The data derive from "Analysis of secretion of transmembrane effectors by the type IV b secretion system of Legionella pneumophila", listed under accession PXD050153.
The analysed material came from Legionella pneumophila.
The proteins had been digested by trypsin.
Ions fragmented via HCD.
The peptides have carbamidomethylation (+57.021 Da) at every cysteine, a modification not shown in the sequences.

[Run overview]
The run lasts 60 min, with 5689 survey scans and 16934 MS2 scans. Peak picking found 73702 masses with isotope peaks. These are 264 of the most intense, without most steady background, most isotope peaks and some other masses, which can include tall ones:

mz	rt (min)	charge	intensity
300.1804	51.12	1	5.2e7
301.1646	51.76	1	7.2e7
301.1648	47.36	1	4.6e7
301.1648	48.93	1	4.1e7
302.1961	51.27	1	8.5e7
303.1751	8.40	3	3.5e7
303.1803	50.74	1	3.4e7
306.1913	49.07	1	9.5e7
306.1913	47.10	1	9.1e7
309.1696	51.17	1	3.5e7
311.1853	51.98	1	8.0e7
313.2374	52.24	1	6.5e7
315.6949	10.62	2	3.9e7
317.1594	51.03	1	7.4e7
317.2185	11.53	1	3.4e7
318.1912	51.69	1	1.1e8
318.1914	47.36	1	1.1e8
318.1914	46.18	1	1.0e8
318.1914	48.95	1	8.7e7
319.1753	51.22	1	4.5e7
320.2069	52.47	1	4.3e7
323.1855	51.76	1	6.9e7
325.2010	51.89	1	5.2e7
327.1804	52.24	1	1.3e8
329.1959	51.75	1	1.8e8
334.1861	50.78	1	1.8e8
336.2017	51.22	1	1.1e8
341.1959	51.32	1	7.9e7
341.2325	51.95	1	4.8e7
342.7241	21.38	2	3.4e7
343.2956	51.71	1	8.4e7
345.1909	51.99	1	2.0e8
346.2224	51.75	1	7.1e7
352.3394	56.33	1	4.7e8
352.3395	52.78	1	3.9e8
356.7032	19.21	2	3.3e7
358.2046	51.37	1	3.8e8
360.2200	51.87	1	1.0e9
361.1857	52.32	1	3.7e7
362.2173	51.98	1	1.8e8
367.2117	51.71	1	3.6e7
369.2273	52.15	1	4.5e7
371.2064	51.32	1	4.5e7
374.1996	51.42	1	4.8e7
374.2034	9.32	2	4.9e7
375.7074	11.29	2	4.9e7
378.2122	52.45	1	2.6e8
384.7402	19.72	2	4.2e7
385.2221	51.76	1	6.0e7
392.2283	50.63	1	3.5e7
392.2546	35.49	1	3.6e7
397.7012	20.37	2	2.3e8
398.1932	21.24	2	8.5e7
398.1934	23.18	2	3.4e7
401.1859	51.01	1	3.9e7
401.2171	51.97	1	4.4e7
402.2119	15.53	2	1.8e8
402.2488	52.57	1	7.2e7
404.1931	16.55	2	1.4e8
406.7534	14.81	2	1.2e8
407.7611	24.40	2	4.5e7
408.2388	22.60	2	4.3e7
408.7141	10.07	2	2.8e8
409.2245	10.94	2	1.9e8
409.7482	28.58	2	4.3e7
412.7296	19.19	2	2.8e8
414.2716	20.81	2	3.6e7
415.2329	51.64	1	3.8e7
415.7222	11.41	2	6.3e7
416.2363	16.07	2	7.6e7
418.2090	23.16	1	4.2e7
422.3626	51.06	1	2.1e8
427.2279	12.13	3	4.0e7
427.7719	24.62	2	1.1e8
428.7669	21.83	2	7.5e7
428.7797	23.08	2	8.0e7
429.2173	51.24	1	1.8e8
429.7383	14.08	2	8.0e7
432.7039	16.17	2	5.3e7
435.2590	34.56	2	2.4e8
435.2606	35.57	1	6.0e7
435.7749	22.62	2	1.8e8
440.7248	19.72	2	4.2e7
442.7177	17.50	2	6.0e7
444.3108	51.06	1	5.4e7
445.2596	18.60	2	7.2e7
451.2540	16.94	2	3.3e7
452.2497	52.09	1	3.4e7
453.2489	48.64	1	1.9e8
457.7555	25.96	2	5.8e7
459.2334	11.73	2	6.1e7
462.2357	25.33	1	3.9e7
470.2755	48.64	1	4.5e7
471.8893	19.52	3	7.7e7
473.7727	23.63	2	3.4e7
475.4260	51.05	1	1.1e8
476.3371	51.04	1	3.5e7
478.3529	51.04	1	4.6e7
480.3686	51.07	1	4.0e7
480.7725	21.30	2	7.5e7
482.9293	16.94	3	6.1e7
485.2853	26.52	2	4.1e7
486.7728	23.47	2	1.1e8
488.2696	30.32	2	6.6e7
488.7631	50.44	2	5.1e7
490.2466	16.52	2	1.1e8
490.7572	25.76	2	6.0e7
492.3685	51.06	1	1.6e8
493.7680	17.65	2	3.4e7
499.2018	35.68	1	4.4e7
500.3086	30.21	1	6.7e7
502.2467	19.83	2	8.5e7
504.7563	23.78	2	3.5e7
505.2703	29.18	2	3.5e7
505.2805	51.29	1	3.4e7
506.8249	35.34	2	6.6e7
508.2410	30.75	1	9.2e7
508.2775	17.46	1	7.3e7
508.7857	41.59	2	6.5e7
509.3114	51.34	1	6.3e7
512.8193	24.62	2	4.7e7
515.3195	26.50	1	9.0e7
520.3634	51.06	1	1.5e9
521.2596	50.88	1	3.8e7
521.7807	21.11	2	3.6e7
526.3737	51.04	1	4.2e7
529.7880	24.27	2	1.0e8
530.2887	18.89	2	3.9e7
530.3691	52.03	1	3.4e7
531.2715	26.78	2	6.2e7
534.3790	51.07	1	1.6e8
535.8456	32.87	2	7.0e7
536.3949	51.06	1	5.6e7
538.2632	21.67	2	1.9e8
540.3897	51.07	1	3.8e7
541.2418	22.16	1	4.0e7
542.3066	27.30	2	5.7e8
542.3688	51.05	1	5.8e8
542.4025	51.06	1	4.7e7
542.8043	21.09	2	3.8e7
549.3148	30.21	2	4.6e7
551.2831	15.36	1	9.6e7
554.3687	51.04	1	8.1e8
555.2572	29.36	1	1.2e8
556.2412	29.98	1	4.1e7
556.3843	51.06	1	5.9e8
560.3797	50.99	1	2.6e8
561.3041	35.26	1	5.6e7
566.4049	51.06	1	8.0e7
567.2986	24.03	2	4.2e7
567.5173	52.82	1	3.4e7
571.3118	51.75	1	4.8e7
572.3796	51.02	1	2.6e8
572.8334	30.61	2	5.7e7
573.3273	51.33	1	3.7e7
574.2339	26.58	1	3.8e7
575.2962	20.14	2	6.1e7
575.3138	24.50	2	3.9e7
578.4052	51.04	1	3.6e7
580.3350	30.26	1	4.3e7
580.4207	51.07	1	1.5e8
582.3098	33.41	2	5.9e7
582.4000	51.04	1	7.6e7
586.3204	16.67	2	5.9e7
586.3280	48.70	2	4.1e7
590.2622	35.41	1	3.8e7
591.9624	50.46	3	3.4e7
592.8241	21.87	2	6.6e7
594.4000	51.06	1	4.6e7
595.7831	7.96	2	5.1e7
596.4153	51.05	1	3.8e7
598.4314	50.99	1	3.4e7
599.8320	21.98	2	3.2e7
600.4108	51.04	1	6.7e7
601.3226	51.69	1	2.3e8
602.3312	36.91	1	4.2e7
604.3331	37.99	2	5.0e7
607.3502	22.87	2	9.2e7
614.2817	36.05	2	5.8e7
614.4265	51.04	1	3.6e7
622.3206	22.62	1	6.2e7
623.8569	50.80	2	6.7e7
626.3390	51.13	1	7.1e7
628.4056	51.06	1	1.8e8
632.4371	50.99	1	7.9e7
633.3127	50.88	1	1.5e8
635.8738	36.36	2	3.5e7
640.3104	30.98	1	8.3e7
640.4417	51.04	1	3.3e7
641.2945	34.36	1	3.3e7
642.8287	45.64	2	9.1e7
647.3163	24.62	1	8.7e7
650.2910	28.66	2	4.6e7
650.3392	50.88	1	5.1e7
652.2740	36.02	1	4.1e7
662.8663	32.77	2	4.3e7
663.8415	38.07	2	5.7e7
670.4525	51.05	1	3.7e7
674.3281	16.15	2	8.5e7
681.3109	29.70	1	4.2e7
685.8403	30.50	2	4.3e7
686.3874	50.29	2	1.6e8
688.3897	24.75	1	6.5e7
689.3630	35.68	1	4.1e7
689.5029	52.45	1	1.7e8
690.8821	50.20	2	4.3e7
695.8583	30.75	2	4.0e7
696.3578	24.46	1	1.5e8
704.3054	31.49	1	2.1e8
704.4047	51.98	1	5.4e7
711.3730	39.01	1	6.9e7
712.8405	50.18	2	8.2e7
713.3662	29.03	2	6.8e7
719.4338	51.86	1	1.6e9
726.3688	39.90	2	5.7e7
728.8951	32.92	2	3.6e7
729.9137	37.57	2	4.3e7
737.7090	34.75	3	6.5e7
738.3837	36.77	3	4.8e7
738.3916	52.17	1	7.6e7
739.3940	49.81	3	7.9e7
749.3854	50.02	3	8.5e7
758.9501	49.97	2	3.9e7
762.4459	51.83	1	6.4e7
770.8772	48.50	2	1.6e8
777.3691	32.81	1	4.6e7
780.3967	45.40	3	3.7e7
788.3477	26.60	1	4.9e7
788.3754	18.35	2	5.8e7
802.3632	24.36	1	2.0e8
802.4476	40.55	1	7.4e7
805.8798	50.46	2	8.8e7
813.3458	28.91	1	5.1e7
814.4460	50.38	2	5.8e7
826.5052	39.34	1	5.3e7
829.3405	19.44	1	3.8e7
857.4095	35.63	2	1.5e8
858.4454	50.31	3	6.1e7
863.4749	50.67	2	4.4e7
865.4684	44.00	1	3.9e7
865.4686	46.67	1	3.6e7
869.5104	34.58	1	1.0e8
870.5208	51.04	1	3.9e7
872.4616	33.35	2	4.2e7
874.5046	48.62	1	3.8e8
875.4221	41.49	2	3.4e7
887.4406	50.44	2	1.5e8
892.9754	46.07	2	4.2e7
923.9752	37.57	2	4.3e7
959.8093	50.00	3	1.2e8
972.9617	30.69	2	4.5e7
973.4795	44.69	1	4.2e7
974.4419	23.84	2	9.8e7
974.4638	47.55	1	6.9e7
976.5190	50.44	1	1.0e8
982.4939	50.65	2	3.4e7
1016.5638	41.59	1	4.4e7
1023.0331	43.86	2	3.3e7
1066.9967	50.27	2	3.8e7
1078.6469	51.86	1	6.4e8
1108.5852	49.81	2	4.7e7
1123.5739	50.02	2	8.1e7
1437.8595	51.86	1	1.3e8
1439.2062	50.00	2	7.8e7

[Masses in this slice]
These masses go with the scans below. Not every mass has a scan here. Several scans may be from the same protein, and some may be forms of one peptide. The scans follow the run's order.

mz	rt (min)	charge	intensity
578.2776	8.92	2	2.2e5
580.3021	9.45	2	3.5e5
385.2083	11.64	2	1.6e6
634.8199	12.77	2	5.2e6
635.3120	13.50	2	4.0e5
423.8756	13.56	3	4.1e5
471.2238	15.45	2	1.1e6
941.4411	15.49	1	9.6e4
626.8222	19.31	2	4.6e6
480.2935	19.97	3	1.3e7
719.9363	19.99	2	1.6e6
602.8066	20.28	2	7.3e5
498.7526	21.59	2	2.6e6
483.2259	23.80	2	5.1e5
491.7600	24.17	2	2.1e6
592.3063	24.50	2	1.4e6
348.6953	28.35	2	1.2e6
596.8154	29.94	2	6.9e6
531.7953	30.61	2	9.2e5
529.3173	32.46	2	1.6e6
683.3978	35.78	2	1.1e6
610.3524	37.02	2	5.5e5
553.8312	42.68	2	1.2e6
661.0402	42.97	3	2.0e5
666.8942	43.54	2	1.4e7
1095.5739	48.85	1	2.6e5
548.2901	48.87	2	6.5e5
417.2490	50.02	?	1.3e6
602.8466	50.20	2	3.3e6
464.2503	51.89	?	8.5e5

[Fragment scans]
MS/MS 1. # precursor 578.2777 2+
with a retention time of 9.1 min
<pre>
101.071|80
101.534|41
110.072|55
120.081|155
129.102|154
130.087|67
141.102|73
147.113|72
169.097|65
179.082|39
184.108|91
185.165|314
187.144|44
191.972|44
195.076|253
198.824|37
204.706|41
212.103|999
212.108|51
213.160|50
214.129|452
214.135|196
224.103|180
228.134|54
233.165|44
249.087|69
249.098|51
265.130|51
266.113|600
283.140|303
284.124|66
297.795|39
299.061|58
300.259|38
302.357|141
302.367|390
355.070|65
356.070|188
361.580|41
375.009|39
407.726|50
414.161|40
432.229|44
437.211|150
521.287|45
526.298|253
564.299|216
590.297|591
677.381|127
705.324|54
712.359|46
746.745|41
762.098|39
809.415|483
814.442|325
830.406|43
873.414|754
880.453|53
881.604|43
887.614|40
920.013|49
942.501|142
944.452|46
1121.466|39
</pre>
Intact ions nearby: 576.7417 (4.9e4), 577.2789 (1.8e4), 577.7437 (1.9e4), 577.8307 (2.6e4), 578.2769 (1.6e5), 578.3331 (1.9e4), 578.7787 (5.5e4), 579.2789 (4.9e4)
Possible peptides:
1. NPAPADPM[Oxidation]QAK, probability 99%
Matched peaks:
* 101.071 = imm. Q
* 129.102 = y1-H2O
* 130.087 = y1-NH3
* 141.102 = int PA-CO
* 147.113 = y1
* 169.097 = int PA
* 184.108 = a2
* 195.076 = b2-NH3
* 212.103 = b2
* 265.130 = b3-H2O
* 266.113 = b3-NH3
* 283.140 = b3
* 284.124 = int PAD
* 437.211 = y8 2+
* 526.298 = y5-CH4SO
* 590.297 = y5
* 705.324 = y6
* 712.359 = y7-CH4SO
* 809.415 = y8-CH4SO
* 873.414 = y8
* 880.453 = y9-CH4SO
* 944.452 = y9

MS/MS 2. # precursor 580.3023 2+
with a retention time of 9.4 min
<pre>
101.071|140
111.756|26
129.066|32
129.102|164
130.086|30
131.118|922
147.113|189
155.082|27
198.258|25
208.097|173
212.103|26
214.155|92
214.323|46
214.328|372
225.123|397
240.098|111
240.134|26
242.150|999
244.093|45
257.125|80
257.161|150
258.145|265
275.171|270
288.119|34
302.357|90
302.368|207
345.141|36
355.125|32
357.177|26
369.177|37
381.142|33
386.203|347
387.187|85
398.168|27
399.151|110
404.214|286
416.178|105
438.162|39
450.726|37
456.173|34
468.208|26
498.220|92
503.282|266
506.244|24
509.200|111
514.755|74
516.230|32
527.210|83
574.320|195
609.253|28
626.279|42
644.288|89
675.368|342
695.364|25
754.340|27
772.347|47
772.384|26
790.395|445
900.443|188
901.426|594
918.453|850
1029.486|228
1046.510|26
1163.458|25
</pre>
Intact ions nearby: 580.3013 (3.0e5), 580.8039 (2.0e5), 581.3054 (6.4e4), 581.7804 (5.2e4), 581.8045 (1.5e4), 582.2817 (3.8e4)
Possible peptides:
1. LQQDTAVEQK, probability 99%
Matched peaks:
* 101.071 = imm. Q
* 129.102 = y1-H2O
* 130.086 = y1-NH3
* 147.113 = y1
* 214.155 = a2
* 225.123 = b2-NH3
* 242.150 = b2
* 244.093 = int QD
* 257.125 = int QQ
* 257.161 = y2-H2O
* 258.145 = y2-NH3
* 275.171 = y2
* 288.119 = int DTA
* 345.141 = int QDT
* 357.177 = int VEQ
* 386.203 = y3-H2O
* 387.187 = y3-NH3
* 404.214 = y3
* 416.178 = int QDTA
* 450.726 = y8-H2O 2+
* 468.208 = b4-NH3
* 503.282 = y4
* 514.755 = y9-H2O 2+
* 574.320 = y5
* 675.368 = y6
* 772.384 = y7-H2O
* 790.395 = y7
* 900.443 = y8-H2O
* 901.426 = y8-NH3
* 918.453 = y8
* 1029.486 = y9-NH3
* 1046.510 = y9

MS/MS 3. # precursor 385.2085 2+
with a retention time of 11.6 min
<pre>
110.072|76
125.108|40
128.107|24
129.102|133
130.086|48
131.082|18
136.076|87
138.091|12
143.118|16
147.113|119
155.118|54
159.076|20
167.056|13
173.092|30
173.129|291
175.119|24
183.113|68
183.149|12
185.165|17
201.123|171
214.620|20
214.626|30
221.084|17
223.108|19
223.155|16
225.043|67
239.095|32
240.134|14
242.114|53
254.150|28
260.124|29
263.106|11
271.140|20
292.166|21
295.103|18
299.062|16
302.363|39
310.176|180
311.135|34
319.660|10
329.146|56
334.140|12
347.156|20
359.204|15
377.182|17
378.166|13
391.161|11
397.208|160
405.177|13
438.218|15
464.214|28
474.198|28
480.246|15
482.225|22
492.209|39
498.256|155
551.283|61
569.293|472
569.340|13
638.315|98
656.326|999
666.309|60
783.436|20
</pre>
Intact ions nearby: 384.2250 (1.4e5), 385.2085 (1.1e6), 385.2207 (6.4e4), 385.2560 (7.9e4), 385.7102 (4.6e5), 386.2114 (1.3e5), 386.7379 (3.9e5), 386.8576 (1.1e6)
Possible peptides:
1. LSATSYK, probability 99%
Matched peaks:
* 129.102 = y1-H2O
* 130.086 = y1-NH3
* 131.082 = int SA-CO
* 136.076 = imm. Y
* 147.113 = y1
* 159.076 = int SA
* 173.092 = int AT
* 173.129 = a2
* 183.113 = b2-H2O
* 201.123 = b2
* 242.114 = int SAT-H2O
* 254.150 = b3-H2O
* 260.124 = int SAT
* 292.166 = y2-H2O
* 310.176 = y2
* 319.660 = y6-H2O 2+
* 347.156 = int SATS
* 397.208 = y3
* 480.246 = y4-H2O
* 498.256 = y4
* 551.283 = y5-H2O
* 569.293 = y5
* 638.315 = y6-H2O
* 656.326 = y6

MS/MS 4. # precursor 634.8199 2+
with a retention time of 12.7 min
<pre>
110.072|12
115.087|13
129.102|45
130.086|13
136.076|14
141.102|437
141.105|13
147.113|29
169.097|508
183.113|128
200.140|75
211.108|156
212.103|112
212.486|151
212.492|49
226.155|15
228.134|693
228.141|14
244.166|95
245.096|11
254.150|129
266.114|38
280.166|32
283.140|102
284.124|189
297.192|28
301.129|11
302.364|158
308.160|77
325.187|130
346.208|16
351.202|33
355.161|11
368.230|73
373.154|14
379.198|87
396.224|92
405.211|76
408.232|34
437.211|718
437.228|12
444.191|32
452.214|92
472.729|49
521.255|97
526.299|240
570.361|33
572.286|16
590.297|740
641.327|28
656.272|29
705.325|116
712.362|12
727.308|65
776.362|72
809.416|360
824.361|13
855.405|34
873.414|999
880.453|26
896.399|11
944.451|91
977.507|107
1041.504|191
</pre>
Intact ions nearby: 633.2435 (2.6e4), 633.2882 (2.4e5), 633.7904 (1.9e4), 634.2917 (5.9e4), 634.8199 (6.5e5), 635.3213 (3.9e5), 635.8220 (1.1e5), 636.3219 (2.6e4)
Relative to scan 1, this peptide measures about 113.08 Da heavier. Recurring here: that scan's y1, y5, y6, y8, y8 2+ and y9. Moved by the same mass: scan 1's b2 to 325.187 (b3 here), b3 to 396.224 (b4 here).
Possible peptides:
1. LNPAPADPM[Oxidation]QAK, probability 99%
Matched peaks:
* 129.102 = y1-H2O
* 130.086 = y1-NH3
* 141.102 = int PA-CO
* 147.113 = y1
* 169.097 = int PA
* 200.140 = a2
* 211.108 = b2-NH3
* 212.103 = int NP
* 228.134 = b2
* 245.096 = int PM[Oxidation]
* 283.140 = int NPA
* 284.124 = int PAD
* 297.192 = a3
* 308.160 = b3-NH3
* 325.187 = b3
* 346.208 = y3
* 355.161 = int APAD
* 368.230 = a4
* 373.154 = int PM[Oxidation]Q
* 379.198 = b4-NH3
* 396.224 = b4
* 405.211 = y8-CH4SO 2+
* 437.211 = y8 2+
* 444.191 = int PM[Oxidation]QA
* 452.214 = int PAPAD
* 472.729 = y9 2+
* 521.255 = y10 2+
* 526.299 = y5-CH4SO
* 590.297 = y5
* 641.327 = y6-CH4SO
* 656.272 = int PADPM[Oxidation]Q
* 705.325 = y6
* 712.362 = y7-CH4SO
* 776.362 = y7
* 809.416 = y8-CH4SO
* 855.405 = y8-H2O
* 873.414 = y8
* 880.453 = y9-CH4SO
* 944.451 = y9
* 977.507 = y10-CH4SO
* 1041.504 = y10

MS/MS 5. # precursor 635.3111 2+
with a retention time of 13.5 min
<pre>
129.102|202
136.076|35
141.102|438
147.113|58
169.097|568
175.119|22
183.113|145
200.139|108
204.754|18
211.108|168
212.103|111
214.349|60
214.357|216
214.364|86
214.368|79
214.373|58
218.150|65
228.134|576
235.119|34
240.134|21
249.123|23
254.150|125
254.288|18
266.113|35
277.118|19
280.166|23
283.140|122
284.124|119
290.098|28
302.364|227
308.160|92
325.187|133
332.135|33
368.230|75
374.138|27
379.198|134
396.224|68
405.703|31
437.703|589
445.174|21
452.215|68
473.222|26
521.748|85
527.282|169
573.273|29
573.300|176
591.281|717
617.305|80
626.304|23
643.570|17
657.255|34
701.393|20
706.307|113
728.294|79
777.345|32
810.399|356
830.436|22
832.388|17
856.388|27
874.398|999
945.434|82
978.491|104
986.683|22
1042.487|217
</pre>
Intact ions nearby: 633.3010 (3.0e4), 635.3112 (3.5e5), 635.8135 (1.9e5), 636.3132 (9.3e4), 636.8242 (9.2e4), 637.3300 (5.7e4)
Relative to scan 4, this peptide measures about 0.98 Da heavier. Recurring here: scan 4's b2, b3, b4 and y1. Shifted by that mass, divided by the ion's charge: that scan's y5 to 591.281, y6 to 706.307, y7 to 777.345, y8 to 874.398, y8 2+ to 437.703.
Possible peptides:
1. LNPAPADPM[Oxidation]Q[Deamidated]AK, probability 98%
Matched peaks:
* 129.102 = y1-H2O
* 141.102 = int PA-CO
* 147.113 = y1
* 169.097 = int PA
* 200.139 = a2
* 211.108 = b2-NH3
* 212.103 = int NP
* 218.150 = y2
* 228.134 = b2
* 240.134 = int APA
* 283.140 = int NPA
* 284.124 = int PAD
* 308.160 = b3-NH3
* 325.187 = b3
* 368.230 = a4
* 374.138 = int PM[Oxidation]Q[Deamidated]
* 379.198 = b4-NH3
* 396.224 = b4
* 405.703 = y8-CH4SO 2+
* 437.703 = y8 2+
* 445.174 = int PM[Oxidation]Q[Deamidated]A
* 452.215 = int PAPAD
* 473.222 = y9 2+
* 521.748 = y10 2+
* 527.282 = y5-CH4SO
* 591.281 = y5
* 626.304 = prec-H2O 2+
* 657.255 = int PADPM[Oxidation]Q[Deamidated]
* 706.307 = y6
* 777.345 = y7
* 810.399 = y8-CH4SO
* 856.388 = y8-H2O
* 874.398 = y8
* 945.434 = y9
* 978.491 = y10-CH4SO
* 1042.487 = y10

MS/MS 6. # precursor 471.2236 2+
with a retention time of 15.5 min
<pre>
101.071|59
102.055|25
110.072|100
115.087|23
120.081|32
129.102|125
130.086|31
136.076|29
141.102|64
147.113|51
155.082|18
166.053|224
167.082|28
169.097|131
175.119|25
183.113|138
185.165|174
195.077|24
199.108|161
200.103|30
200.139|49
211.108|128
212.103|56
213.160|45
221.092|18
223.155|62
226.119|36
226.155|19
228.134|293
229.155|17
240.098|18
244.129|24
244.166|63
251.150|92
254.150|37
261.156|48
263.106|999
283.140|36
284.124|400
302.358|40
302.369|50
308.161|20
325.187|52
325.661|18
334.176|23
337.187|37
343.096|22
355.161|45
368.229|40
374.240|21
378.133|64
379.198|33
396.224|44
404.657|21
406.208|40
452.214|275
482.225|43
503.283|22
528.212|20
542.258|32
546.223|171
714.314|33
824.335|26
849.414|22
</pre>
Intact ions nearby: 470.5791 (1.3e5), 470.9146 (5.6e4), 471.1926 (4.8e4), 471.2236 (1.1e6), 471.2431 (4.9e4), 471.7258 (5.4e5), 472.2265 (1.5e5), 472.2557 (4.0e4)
Compared with scan 4, this peptide measures about 327.19 Da lighter. Shared peaks include that scan's b2, b3 and b4. Moved by the same mass: that scan's y5 to 263.106 (y2 here), y6 to 378.133 (y3 here), y8 to 546.223 (y5 here), y10 to 714.314 (y7 here).
Possible peptides:
1. LNPAPADPM[Oxidation], probability 99%
Matched peaks:
* 102.055 = y1-CH4SO
* 141.102 = int PA-CO
* 166.053 = y1
* 169.097 = int PA
* 199.108 = y2-CH4SO
* 200.139 = a2
* 211.108 = b2-NH3
* 212.103 = int NP
* 228.134 = b2
* 263.106 = y2
* 283.140 = int NPA
* 284.124 = int PAD
* 308.161 = b3-NH3
* 325.187 = b3
* 337.187 = int PAPA
* 355.161 = int APAD
* 368.229 = a4
* 378.133 = y3
* 379.198 = b4-NH3
* 396.224 = b4
* 452.214 = int PAPAD
* 482.225 = y5-CH4SO
* 528.212 = y5-H2O
* 546.223 = y5
* 714.314 = y7

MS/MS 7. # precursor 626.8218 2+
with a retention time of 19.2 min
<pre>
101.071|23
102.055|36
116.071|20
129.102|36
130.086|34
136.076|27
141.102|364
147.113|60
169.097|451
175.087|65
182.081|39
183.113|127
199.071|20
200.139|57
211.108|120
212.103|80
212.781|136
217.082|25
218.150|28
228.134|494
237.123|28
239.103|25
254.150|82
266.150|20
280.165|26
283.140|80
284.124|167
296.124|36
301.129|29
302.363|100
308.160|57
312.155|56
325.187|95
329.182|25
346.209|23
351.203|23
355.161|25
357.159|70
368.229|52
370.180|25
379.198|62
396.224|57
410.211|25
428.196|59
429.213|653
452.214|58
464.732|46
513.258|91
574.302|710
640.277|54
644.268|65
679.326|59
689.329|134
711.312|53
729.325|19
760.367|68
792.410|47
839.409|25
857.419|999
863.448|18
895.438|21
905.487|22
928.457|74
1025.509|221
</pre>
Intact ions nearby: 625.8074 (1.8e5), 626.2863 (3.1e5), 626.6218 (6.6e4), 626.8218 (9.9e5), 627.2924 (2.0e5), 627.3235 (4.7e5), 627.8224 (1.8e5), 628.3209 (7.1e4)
Compared with scan 4, this peptide measures about 16.00 Da lighter. Shared peaks include scan 4's b2, b3, b4, y1 and y3. Shifted by that mass, divided by the ion's charge: that scan's y5 to 574.302, y6 to 689.329, y7 to 760.367, y8 to 857.419, y8 2+ to 429.213.
Possible peptides:
1. LNPAPADPMQAK, probability 99%
Matched peaks:
* 101.071 = imm. Q
* 129.102 = y1-H2O
* 130.086 = y1-NH3
* 141.102 = int PA-CO
* 147.113 = y1
* 169.097 = int PA
* 200.139 = a2
* 211.108 = b2-NH3
* 212.103 = int NP
* 218.150 = y2
* 228.134 = b2
* 266.150 = int PAP
* 283.140 = int NPA
* 284.124 = int PAD
* 308.160 = b3-NH3
* 325.187 = b3
* 329.182 = y3-NH3
* 346.209 = y3
* 355.161 = int APAD
* 357.159 = int PMQ
* 368.229 = a4
* 379.198 = b4-NH3
* 396.224 = b4
* 428.196 = int PMQA
* 429.213 = y8 2+
* 452.214 = int PAPAD
* 464.732 = y9 2+
* 513.258 = y10 2+
* 574.302 = y5
* 640.277 = int PADPMQ
* 689.329 = y6
* 760.367 = y7
* 839.409 = y8-H2O
* 857.419 = y8
* 928.457 = y9
* 1025.509 = y10

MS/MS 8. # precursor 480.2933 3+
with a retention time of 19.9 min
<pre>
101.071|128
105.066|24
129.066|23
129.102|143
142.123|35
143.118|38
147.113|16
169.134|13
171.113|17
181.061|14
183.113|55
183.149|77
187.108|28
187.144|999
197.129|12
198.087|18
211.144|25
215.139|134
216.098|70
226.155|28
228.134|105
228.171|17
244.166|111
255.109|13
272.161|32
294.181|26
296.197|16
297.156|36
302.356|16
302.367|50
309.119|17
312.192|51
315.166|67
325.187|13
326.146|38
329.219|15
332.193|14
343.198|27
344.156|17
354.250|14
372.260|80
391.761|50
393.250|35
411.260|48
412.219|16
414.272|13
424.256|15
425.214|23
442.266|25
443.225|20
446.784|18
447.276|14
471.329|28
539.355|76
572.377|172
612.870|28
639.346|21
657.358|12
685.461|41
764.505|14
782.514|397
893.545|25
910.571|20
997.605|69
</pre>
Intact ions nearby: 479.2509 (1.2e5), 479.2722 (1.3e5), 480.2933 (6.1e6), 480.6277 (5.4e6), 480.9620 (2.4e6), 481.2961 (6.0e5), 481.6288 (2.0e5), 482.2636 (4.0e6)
Possible peptides:
1. TIGAVSQPITVKPK, probability 99%
Matched peaks:
* 101.071 = imm. Q
* 129.066 = int GA
* 129.102 = y1-H2O
* 143.118 = int IG-CO
* 147.113 = y1
* 171.113 = int IG
* 183.149 = int PI-CO
* 187.108 = int VS
* 187.144 = a2
* 197.129 = b2-H2O
* 198.087 = int SQ-H2O
* 211.144 = int PI
* 215.139 = b2
* 216.098 = int SQ
* 226.155 = y2-H2O
* 228.134 = int GAV
* 228.171 = int VK
* 244.166 = y2
* 272.161 = b3
* 294.181 = int PIT-H2O
* 297.156 = int VSQ-H2O
* 312.192 = int PIT
* 315.166 = int VSQ
* 325.187 = b4-H2O
* 329.219 = int TVK
* 343.198 = b4
* 354.250 = y3-H2O
* 372.260 = y3
* 391.761 = y7 2+
* 411.260 = int PITV
* 412.219 = int VSQP
* 414.272 = a5
* 424.256 = b5-H2O
* 442.266 = b5
* 446.784 = y8-H2O 2+
* 447.276 = y8-NH3 2+
* 471.329 = y4
* 539.355 = int PITVK
* 572.377 = y5
* 612.870 = y12 2+
* 639.346 = b7-H2O
* 657.358 = b7
* 685.461 = y6
* 764.505 = y7-H2O
* 782.514 = y7
* 893.545 = y8-NH3
* 910.571 = y8
* 997.605 = y9

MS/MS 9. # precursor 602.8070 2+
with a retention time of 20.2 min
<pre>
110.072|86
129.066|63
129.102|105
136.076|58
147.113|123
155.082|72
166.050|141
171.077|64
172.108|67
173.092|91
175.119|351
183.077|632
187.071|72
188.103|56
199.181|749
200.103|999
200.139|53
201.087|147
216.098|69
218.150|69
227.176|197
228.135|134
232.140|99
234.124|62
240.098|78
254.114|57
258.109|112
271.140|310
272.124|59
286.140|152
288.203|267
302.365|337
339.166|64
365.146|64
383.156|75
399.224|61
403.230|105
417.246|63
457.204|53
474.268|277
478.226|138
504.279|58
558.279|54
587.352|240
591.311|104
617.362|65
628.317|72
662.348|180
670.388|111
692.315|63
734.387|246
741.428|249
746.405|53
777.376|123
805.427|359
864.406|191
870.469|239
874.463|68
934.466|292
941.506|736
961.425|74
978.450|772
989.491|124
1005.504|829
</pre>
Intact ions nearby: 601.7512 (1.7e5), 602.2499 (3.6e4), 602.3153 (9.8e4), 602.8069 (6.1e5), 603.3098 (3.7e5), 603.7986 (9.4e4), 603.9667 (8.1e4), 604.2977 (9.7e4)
Possible peptides:
1. AQAEAM[Oxidation]LGEIR, probability 99%
Matched peaks:
* 172.108 = a2
* 173.092 = int AE-CO
* 175.119 = y1
* 183.077 = b2-NH3
* 187.071 = int GE
* 200.103 = b2
* 201.087 = int AE
* 254.114 = b3-NH3
* 271.140 = b3
* 272.124 = int AEA
* 288.203 = y2
* 383.156 = b4-NH3
* 417.246 = y3
* 474.268 = y4
* 558.279 = y10-H2O 2+
* 587.352 = y5
* 670.388 = y6-CH4SO
* 734.387 = y6
* 741.428 = y7-CH4SO
* 805.427 = y7
* 870.469 = y8-CH4SO
* 934.466 = y8
* 941.506 = y9-CH4SO
* 1005.504 = y9
Looks chimeric with: LINSDALSTDR (2+), giving b2 227.176, y4 478.226, y5 591.311, y6 662.348, y7 777.376, y8 864.406, y9 978.450

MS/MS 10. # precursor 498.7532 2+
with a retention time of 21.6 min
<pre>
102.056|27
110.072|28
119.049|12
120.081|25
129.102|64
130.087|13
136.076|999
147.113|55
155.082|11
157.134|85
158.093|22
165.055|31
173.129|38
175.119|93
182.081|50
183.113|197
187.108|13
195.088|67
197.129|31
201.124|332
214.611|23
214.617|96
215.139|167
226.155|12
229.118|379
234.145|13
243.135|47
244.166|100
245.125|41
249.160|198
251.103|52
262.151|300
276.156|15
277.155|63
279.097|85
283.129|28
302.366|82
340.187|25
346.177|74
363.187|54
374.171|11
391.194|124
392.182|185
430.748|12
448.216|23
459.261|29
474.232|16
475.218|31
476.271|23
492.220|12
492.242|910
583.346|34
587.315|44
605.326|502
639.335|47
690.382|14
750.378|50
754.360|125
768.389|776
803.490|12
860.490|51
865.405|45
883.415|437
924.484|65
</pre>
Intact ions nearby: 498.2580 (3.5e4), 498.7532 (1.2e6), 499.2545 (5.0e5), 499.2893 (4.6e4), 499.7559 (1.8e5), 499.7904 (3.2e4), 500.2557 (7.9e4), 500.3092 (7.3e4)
Possible peptides:
1. LDYLTESR, probability 99%
Matched peaks:
* 102.056 = imm. E
* 136.076 = imm. Y
* 158.093 = y1-NH3
* 175.119 = y1
* 197.129 = int LT-H2O
* 201.124 = a2
* 215.139 = int LT
* 229.118 = b2
* 245.125 = y2-NH3
* 249.160 = int YL-CO
* 251.103 = int DY-CO
* 262.151 = y2
* 277.155 = int YL
* 279.097 = int DY
* 374.171 = b3-H2O
* 391.194 = y3
* 392.182 = b3
* 474.232 = y4-H2O
* 475.218 = y4-NH3
* 492.242 = y4
* 587.315 = y5-H2O
* 605.326 = y5
* 750.378 = y6-H2O
* 768.389 = y6
* 865.405 = y7-H2O
* 883.415 = y7
Looks chimeric with: LEDYLSEK (2+), giving y1 147.113, b2 243.135, y2 276.156, y3 363.187, y4 476.271, y5 639.335, y6 754.360

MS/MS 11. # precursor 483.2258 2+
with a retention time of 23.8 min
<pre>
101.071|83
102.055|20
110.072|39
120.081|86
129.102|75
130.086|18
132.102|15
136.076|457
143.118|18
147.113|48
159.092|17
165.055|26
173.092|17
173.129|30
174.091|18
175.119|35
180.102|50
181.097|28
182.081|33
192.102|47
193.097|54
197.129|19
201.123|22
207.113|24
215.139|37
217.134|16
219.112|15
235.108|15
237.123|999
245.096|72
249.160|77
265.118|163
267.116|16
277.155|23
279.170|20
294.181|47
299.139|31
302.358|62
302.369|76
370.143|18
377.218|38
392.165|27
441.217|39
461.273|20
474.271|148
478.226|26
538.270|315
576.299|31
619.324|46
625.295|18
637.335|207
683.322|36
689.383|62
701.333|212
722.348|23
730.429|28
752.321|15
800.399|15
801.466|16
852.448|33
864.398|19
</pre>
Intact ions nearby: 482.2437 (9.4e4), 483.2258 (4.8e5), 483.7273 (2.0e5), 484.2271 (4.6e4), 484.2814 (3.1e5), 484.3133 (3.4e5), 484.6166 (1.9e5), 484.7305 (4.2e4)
Possible peptides:
1. TYYPM[Oxidation]FK, probability 99%
Matched peaks:
* 120.081 = imm. F
* 129.102 = y1-H2O
* 130.086 = y1-NH3
* 136.076 = imm. Y
* 147.113 = y1
* 237.123 = a2
* 245.096 = int PM[Oxidation]
* 265.118 = b2
* 277.155 = y2-NH3
* 294.181 = y2
* 377.218 = y3-CH4SO
* 392.165 = int PM[Oxidation]F
* 441.217 = y3
* 474.271 = y4-CH4SO
* 538.270 = y4
* 637.335 = y5-CH4SO
* 701.333 = y5
* 800.399 = y6-CH4SO
* 864.398 = y6

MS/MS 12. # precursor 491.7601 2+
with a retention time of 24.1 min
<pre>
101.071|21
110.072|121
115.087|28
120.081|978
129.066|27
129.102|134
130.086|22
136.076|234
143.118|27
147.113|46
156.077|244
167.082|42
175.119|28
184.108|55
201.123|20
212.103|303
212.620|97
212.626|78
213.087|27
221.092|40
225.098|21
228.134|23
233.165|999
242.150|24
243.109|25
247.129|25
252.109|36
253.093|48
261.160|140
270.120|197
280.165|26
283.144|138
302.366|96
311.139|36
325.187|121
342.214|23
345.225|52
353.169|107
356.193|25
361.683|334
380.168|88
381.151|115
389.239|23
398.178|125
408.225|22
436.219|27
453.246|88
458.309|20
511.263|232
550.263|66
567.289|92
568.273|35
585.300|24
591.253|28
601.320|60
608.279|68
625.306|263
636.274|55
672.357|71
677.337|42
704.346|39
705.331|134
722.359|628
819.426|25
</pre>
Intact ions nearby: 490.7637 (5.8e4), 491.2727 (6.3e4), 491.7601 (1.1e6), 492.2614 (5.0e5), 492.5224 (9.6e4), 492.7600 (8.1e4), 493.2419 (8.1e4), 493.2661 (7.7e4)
Possible peptides:
1. FLPNIQNH, probability 99%
Matched peaks:
* 101.071 = imm. Q
* 110.072 = imm. H
* 120.081 = imm. F
* 156.077 = y1
* 184.108 = int PN-CO
* 212.103 = int PN
* 228.134 = int NI
* 233.165 = a2
* 242.150 = int IQ
* 243.109 = int QN
* 252.109 = y2-H2O
* 253.093 = y2-NH3
* 261.160 = b2
* 270.120 = y2
* 325.187 = int LPN
* 353.169 = y6-NH3 2+
* 356.193 = int NIQ
* 361.683 = y6 2+
* 380.168 = y3-H2O
* 381.151 = y3-NH3
* 398.178 = y3
* 453.246 = int PNIQ
* 511.263 = y4
* 567.289 = int PNIQN
* 608.279 = y5-NH3
* 625.306 = y5
* 705.331 = y6-NH3
* 722.359 = y6

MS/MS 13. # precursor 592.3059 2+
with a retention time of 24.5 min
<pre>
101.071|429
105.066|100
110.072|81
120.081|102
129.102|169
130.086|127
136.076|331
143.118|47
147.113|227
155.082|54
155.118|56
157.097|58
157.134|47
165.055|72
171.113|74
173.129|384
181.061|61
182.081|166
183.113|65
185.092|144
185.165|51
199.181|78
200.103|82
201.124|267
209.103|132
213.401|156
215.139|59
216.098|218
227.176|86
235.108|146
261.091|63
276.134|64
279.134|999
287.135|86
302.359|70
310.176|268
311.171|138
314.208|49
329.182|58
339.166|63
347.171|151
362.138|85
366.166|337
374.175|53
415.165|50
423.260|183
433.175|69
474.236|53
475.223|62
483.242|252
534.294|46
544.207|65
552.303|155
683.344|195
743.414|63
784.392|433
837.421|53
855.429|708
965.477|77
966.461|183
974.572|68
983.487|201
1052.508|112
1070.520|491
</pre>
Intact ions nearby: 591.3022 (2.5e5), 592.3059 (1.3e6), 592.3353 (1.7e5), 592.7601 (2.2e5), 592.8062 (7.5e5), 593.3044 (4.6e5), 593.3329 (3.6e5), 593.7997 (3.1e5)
Possible peptides:
1. ISQATMELYK, probability 99%
Matched peaks:
* 101.071 = imm. Q
* 129.102 = y1-H2O
* 130.086 = y1-NH3
* 136.076 = imm. Y
* 147.113 = y1
* 173.129 = a2
* 183.113 = b2-H2O
* 200.103 = int QA
* 201.124 = b2
* 216.098 = int SQ
* 261.091 = int ME
* 287.135 = int SQA
* 310.176 = y2
* 311.171 = b3-H2O
* 329.182 = b3
* 362.138 = int TME
* 374.175 = int MEL
* 423.260 = y3
* 433.175 = int ATME
* 475.223 = int TMEL
* 483.242 = y8-H2O 2+
* 534.294 = y4-H2O
* 552.303 = y4
* 683.344 = y5
* 784.392 = y6
* 837.421 = y7-H2O
* 855.429 = y7
* 965.477 = y8-H2O
* 966.461 = y8-NH3
* 983.487 = y8
* 1052.508 = y9-H2O
* 1070.520 = y9

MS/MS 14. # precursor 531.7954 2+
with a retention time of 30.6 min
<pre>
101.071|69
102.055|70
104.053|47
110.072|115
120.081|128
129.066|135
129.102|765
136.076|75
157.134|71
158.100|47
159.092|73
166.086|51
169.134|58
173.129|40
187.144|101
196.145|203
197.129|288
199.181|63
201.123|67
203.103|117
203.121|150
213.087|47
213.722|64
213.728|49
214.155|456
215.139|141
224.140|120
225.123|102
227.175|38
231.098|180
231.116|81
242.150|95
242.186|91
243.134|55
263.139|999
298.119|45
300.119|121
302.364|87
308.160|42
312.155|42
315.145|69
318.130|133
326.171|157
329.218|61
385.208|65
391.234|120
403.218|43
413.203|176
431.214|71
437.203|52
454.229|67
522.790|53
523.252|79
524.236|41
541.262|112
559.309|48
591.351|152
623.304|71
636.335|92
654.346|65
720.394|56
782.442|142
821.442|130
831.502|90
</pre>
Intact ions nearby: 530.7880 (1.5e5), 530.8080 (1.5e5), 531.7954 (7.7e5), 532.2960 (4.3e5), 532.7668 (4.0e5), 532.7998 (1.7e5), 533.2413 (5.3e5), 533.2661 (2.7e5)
Possible peptides:
1. QITESLKPF, probability 99%
Matched peaks:
* 101.071 = a1
* 102.055 = imm. E
* 120.081 = imm. F
* 166.086 = y1
* 214.155 = a2
* 224.140 = b2-H2O
* 225.123 = b2-NH3
* 242.150 = b2
* 263.139 = y2
* 300.119 = int TES-H2O
* 318.130 = int TES
* 326.171 = b3-NH3
* 329.218 = int SLK
* 391.234 = y3
* 431.214 = int ITES
* 454.229 = b4-H2O
* 522.790 = prec-H2O 2+
* 541.262 = b5-H2O
* 591.351 = y5
* 654.346 = b6-H2O
* 720.394 = y6
* 782.442 = b7-H2O
* 821.442 = y7

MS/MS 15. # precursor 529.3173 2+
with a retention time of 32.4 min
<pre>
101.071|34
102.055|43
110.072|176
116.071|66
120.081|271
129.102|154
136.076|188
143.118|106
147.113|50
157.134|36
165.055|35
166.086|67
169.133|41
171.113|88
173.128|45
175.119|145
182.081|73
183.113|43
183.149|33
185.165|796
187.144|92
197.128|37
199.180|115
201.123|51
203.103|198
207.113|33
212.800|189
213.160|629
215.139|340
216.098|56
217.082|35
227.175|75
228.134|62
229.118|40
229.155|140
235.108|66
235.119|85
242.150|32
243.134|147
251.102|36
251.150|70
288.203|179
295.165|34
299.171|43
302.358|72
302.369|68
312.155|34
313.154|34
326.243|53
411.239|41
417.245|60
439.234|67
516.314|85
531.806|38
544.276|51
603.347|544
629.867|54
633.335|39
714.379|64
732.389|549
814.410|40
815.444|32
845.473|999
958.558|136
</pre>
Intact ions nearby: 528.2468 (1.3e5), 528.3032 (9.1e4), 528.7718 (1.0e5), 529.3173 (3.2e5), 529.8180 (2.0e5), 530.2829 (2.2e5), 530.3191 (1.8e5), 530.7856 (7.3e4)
Possible peptides:
1. VLLESVELR, probability 99%
Matched peaks:
* 102.055 = imm. E
* 175.119 = y1
* 185.165 = a2
* 199.180 = int LL-CO
* 201.123 = int VE-CO
* 213.160 = b2
* 215.139 = int LE-CO
* 217.082 = int ES
* 227.175 = int LL
* 229.118 = int VE
* 243.134 = int LE
* 288.203 = y2
* 326.243 = b3
* 417.245 = y3
* 516.314 = y4
* 603.347 = y5
* 714.379 = y6-H2O
* 732.389 = y6
* 845.473 = y7
* 958.558 = y8

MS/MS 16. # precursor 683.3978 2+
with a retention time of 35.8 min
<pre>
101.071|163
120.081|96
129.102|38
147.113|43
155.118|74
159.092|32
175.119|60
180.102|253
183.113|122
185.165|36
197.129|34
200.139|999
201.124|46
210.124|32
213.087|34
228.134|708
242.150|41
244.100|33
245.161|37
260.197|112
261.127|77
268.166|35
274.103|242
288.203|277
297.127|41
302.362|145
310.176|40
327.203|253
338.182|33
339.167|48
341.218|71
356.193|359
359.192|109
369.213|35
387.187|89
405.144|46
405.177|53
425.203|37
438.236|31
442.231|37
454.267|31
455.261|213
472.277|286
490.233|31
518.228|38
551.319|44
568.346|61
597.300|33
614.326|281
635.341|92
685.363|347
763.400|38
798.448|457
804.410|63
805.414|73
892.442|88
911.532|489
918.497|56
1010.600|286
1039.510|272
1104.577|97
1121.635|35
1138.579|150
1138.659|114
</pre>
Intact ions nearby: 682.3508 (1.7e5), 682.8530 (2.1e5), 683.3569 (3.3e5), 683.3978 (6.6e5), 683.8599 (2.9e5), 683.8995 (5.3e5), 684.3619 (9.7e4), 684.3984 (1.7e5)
Possible peptides:
1. NIQVIIAPNDLR, probability 99%
Matched peaks:
* 101.071 = imm. Q
* 175.119 = y1
* 200.139 = a2
* 210.124 = b2-H2O
* 228.134 = b2
* 242.150 = int IQ
* 288.203 = y2
* 338.182 = b3-H2O
* 339.167 = b3-NH3
* 341.218 = int IQV
* 356.193 = b3
* 438.236 = b4-NH3
* 455.261 = b4
* 551.319 = b5-NH3
* 568.346 = b5
* 597.300 = y5-NH3
* 614.326 = y5
* 685.363 = y6
* 798.448 = y7
* 911.532 = y8
* 1010.600 = y9
* 1121.635 = y10-NH3
* 1138.659 = y10

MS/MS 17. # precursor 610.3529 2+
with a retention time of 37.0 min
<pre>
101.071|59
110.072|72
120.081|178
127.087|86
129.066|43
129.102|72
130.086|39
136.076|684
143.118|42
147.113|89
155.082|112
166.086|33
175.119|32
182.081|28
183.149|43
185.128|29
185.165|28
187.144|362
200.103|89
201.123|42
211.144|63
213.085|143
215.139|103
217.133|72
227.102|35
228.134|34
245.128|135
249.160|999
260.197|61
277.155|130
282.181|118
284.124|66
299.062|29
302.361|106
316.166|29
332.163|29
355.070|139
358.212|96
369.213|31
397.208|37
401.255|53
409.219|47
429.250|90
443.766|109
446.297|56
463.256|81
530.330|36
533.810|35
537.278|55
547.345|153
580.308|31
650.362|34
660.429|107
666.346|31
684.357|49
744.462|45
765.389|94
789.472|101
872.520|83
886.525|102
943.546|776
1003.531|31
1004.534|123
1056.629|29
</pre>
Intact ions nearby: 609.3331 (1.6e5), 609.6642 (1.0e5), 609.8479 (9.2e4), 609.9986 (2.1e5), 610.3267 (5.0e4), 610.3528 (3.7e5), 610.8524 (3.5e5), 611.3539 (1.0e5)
Possible peptides:
1. YIGPEITSVLK, probability 99%
Matched peaks:
* 127.087 = int GP-CO
* 129.102 = y1-H2O
* 130.086 = y1-NH3
* 136.076 = imm. Y
* 147.113 = y1
* 155.082 = int GP
* 187.144 = int IT-CO
* 215.139 = int IT
* 227.102 = int PE
* 249.160 = a2
* 260.197 = y2
* 277.155 = b2
* 284.124 = int GPE
* 316.166 = b3-H2O
* 397.208 = int IGPE
* 443.766 = y8 2+
* 446.297 = y4
* 547.345 = y5
* 660.429 = y6
* 789.472 = y7
* 886.525 = y8
* 943.546 = y9
* 1056.629 = y10

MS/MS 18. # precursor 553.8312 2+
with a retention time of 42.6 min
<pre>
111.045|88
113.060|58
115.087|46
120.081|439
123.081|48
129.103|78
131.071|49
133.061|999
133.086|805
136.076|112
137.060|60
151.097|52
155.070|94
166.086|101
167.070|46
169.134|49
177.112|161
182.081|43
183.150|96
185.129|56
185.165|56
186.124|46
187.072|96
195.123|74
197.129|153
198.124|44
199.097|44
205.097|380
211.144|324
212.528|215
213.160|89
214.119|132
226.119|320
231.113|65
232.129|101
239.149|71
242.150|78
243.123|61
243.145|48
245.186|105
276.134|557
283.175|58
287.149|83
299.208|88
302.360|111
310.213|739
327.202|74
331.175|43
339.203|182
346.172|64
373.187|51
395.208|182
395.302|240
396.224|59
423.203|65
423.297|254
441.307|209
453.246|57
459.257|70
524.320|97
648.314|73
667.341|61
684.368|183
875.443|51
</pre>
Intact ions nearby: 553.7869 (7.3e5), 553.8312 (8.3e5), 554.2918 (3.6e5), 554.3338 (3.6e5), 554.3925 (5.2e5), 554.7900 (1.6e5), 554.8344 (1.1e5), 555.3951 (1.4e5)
Possible peptides: not identified

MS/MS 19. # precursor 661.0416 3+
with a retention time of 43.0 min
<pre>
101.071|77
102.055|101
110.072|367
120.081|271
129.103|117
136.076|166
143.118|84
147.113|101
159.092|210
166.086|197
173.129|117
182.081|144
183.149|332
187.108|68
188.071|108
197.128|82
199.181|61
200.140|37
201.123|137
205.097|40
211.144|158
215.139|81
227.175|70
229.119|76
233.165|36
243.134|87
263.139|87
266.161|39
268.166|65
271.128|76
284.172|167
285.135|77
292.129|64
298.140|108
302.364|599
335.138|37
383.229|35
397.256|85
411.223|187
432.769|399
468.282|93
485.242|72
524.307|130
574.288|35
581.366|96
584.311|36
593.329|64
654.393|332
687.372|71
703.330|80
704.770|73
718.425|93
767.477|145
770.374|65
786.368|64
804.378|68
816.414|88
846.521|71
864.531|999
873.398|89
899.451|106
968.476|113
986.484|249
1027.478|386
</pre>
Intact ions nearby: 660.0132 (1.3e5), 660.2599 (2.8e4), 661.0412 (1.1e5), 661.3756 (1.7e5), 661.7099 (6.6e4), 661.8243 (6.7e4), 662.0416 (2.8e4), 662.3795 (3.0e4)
Possible peptides:
1. IPAEIYETSIPLGSIIHK, probability 99%
Matched peaks:
* 102.055 = imm. E
* 110.072 = imm. H
* 129.103 = y1-H2O
* 136.076 = imm. Y
* 147.113 = y1
* 173.129 = int SI-CO
* 183.149 = a2
* 199.181 = int II-CO
* 201.123 = int SI
* 211.144 = b2
* 215.139 = int EI-CO
* 227.175 = int II
* 243.134 = int EI
* 266.161 = y2-H2O
* 268.166 = int PLG
* 284.172 = y2
* 298.140 = int PAE
* 383.229 = a4
* 397.256 = y3
* 411.223 = b4
* 432.769 = y8 2+
* 468.282 = int PLGSI
* 524.307 = b5
* 574.288 = int PAEIY
* 581.366 = int PLGSII
* 654.393 = y6
* 687.372 = b6
* 703.330 = int PAEIYE
* 767.477 = y7
* 816.414 = b7
* 846.521 = y8-H2O
* 864.531 = y8
* 899.451 = b8-H2O
* 986.484 = b9-H2O

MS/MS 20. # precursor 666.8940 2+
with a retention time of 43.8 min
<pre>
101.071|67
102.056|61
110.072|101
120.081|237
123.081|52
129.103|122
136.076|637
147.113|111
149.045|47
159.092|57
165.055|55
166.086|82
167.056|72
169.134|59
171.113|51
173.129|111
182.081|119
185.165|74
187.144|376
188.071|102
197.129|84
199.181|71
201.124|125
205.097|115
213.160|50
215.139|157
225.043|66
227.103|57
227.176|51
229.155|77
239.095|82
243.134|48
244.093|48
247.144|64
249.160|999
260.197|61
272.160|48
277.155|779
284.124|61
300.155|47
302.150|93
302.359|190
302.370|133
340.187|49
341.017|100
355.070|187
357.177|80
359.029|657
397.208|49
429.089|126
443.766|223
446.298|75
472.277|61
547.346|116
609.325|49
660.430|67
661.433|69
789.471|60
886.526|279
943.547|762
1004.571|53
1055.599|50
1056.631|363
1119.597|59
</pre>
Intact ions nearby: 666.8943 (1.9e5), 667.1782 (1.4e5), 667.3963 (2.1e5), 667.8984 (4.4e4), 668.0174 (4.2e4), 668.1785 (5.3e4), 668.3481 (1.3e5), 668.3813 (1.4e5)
Relative to scan 17, this peptide measures about 113.08 Da heavier. The peaks in common include that scan's y4, y5, y6, y7, y8, y8 2+, y9 and y10.
Possible peptides:
1. LYIGPEITSVLK, probability 99%
Matched peaks:
* 102.056 = imm. E
* 129.103 = y1-H2O
* 136.076 = imm. Y
* 147.113 = y1
* 171.113 = int IG
* 185.165 = int VL-CO
* 187.144 = int IT-CO
* 197.129 = int IT-H2O
* 213.160 = int VL
* 215.139 = int IT
* 227.103 = int PE
* 243.134 = int EI
* 249.160 = a2
* 260.197 = y2
* 277.155 = b2
* 284.124 = int GPE
* 340.187 = int PEI
* 397.208 = int IGPE
* 443.766 = y8 2+
* 446.298 = y4
* 472.277 = y9 2+
* 547.346 = y5
* 660.430 = y6
* 789.471 = y7
* 886.526 = y8
* 943.547 = y9
* 1056.631 = y10

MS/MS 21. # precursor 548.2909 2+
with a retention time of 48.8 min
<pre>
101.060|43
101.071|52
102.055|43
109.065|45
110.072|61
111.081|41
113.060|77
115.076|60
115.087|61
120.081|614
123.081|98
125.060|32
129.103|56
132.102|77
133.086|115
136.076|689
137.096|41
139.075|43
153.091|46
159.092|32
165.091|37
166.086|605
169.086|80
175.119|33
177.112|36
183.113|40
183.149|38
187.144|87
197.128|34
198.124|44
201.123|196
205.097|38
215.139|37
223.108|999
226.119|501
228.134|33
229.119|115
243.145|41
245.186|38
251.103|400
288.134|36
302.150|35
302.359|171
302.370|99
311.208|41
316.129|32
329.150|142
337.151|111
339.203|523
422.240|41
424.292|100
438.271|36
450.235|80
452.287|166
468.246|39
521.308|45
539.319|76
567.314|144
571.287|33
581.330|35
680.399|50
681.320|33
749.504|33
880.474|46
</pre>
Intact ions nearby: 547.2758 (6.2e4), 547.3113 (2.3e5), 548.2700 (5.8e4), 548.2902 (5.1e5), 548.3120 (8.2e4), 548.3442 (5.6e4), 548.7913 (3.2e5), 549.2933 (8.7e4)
Possible peptides:
1. VEPQLISYF, probability 98%
Matched peaks:
* 101.071 = imm. Q
* 102.055 = imm. E
* 120.081 = imm. F
* 136.076 = imm. Y
* 166.086 = y1
* 201.123 = a2
* 229.119 = b2
* 329.150 = y2
* 339.203 = int PQL
* 452.287 = int PQLI
* 468.246 = int EPQL
* 539.319 = a5
* 567.314 = b5
* 680.399 = b6

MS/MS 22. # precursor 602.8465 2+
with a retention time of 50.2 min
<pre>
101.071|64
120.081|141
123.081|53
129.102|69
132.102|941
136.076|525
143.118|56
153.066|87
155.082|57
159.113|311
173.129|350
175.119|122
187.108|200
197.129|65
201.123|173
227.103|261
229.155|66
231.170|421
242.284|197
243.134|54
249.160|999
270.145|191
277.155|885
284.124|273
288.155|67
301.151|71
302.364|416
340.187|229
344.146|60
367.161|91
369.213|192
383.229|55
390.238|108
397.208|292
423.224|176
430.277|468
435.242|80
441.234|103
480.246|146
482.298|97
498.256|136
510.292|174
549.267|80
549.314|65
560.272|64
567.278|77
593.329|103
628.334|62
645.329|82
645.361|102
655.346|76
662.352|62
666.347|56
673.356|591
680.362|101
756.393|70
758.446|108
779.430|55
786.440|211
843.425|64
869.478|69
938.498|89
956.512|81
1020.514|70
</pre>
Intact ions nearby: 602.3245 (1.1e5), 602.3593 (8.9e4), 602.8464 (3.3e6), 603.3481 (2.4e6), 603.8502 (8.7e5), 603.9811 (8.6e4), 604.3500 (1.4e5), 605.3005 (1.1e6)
Possible peptides:
1. LYIGPEITSVL, probability 99%
Matched peaks:
* 132.102 = y1
* 136.076 = imm. Y
* 155.082 = int GP
* 159.113 = int SV-CO
* 187.108 = int SV
* 227.103 = int PE
* 231.170 = y2
* 243.134 = int EI
* 249.160 = a2
* 270.145 = int TSV-H2O
* 277.155 = b2
* 284.124 = int GPE
* 288.155 = int TSV
* 340.187 = int PEI
* 390.238 = b3
* 397.208 = int IGPE
* 441.234 = int PEIT
* 645.361 = a6
* 655.346 = b6-H2O
* 673.356 = b6
* 758.446 = a7
* 786.440 = b7
* 869.478 = b8-H2O
* 956.512 = b9-H2O

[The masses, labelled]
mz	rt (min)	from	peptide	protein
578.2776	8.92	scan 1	NPAPADPM[Oxidation]QAK	yidC
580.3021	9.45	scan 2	LQQDTAVEQK	Uncharacterized protein (Q5ZTJ5)
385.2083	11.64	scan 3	LSATSYK	yidC
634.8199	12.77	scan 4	LNPAPADPM[Oxidation]QAK	yidC
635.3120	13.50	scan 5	LNPAPADPM[Oxidation]Q[Deamidated]AK	yidC
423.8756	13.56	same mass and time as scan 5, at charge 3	LNPAPADPM[Oxidation]Q[Deamidated]AK	yidC
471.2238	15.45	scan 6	LNPAPADPM[Oxidation]	yidC
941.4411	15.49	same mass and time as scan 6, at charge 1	LNPAPADPM[Oxidation]	yidC
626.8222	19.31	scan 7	LNPAPADPMQAK	yidC
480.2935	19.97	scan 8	TIGAVSQPITVKPK	yidC
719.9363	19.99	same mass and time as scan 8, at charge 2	TIGAVSQPITVKPK	yidC
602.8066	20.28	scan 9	AQAEAM[Oxidation]LGEIR	Uncharacterized protein (Q5ZTJ5)
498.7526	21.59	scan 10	LDYLTESR	pcsA
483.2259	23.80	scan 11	TYYPM[Oxidation]FK	pcsA
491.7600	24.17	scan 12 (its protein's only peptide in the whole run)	FLPNIQNH	rpmB (rests on one peptide)
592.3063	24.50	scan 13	ISQATMELYK	yidC
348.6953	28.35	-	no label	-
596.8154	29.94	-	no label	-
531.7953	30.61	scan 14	QITESLKPF	lssA
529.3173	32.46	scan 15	VLLESVELR	yidC
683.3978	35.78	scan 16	NIQVIIAPNDLR	lssA
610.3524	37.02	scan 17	YIGPEITSVLK	yidC
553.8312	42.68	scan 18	no label	-
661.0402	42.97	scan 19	IPAEIYETSIPLGSIIHK	Proton/sodium-glutamate symport protein (Q5ZXL3)
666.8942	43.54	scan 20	LYIGPEITSVLK	yidC
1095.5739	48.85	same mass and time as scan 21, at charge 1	VEPQLISYF	lssA
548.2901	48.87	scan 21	VEPQLISYF	lssA
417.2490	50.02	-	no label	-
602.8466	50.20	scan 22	LYIGPEITSVL	yidC
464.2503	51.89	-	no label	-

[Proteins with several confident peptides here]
- Scans 1, 3, 4, 5, 6, 7, 8, 13, 15, 17, 20 and 22: 10 peptides of Membrane protein insertase YidC (yidC, Q5ZR81). These scans cover residues 293-306, 315-326, 380-386, 412-421, 447-455 and 489-500 of its 556 residues.
- Scans 2 and 9: 2 peptides of Uncharacterized protein (lpg2166, Q5ZTJ5). These scans cover residues 137-147 and 353-362 of its 419 residues.
- Scans 10 and 11: 2 peptides of Phosphatidylcholine synthase (pcsA, Q5ZV56). These scans cover residues 183-190 and 240-246 of its 255 residues.
- Scans 14, 16 and 21: 3 peptides of Lipoprotein (lssA, Q83XL0). These scans cover residues 50-58, 196-207 and 228-236 of its 243 residues.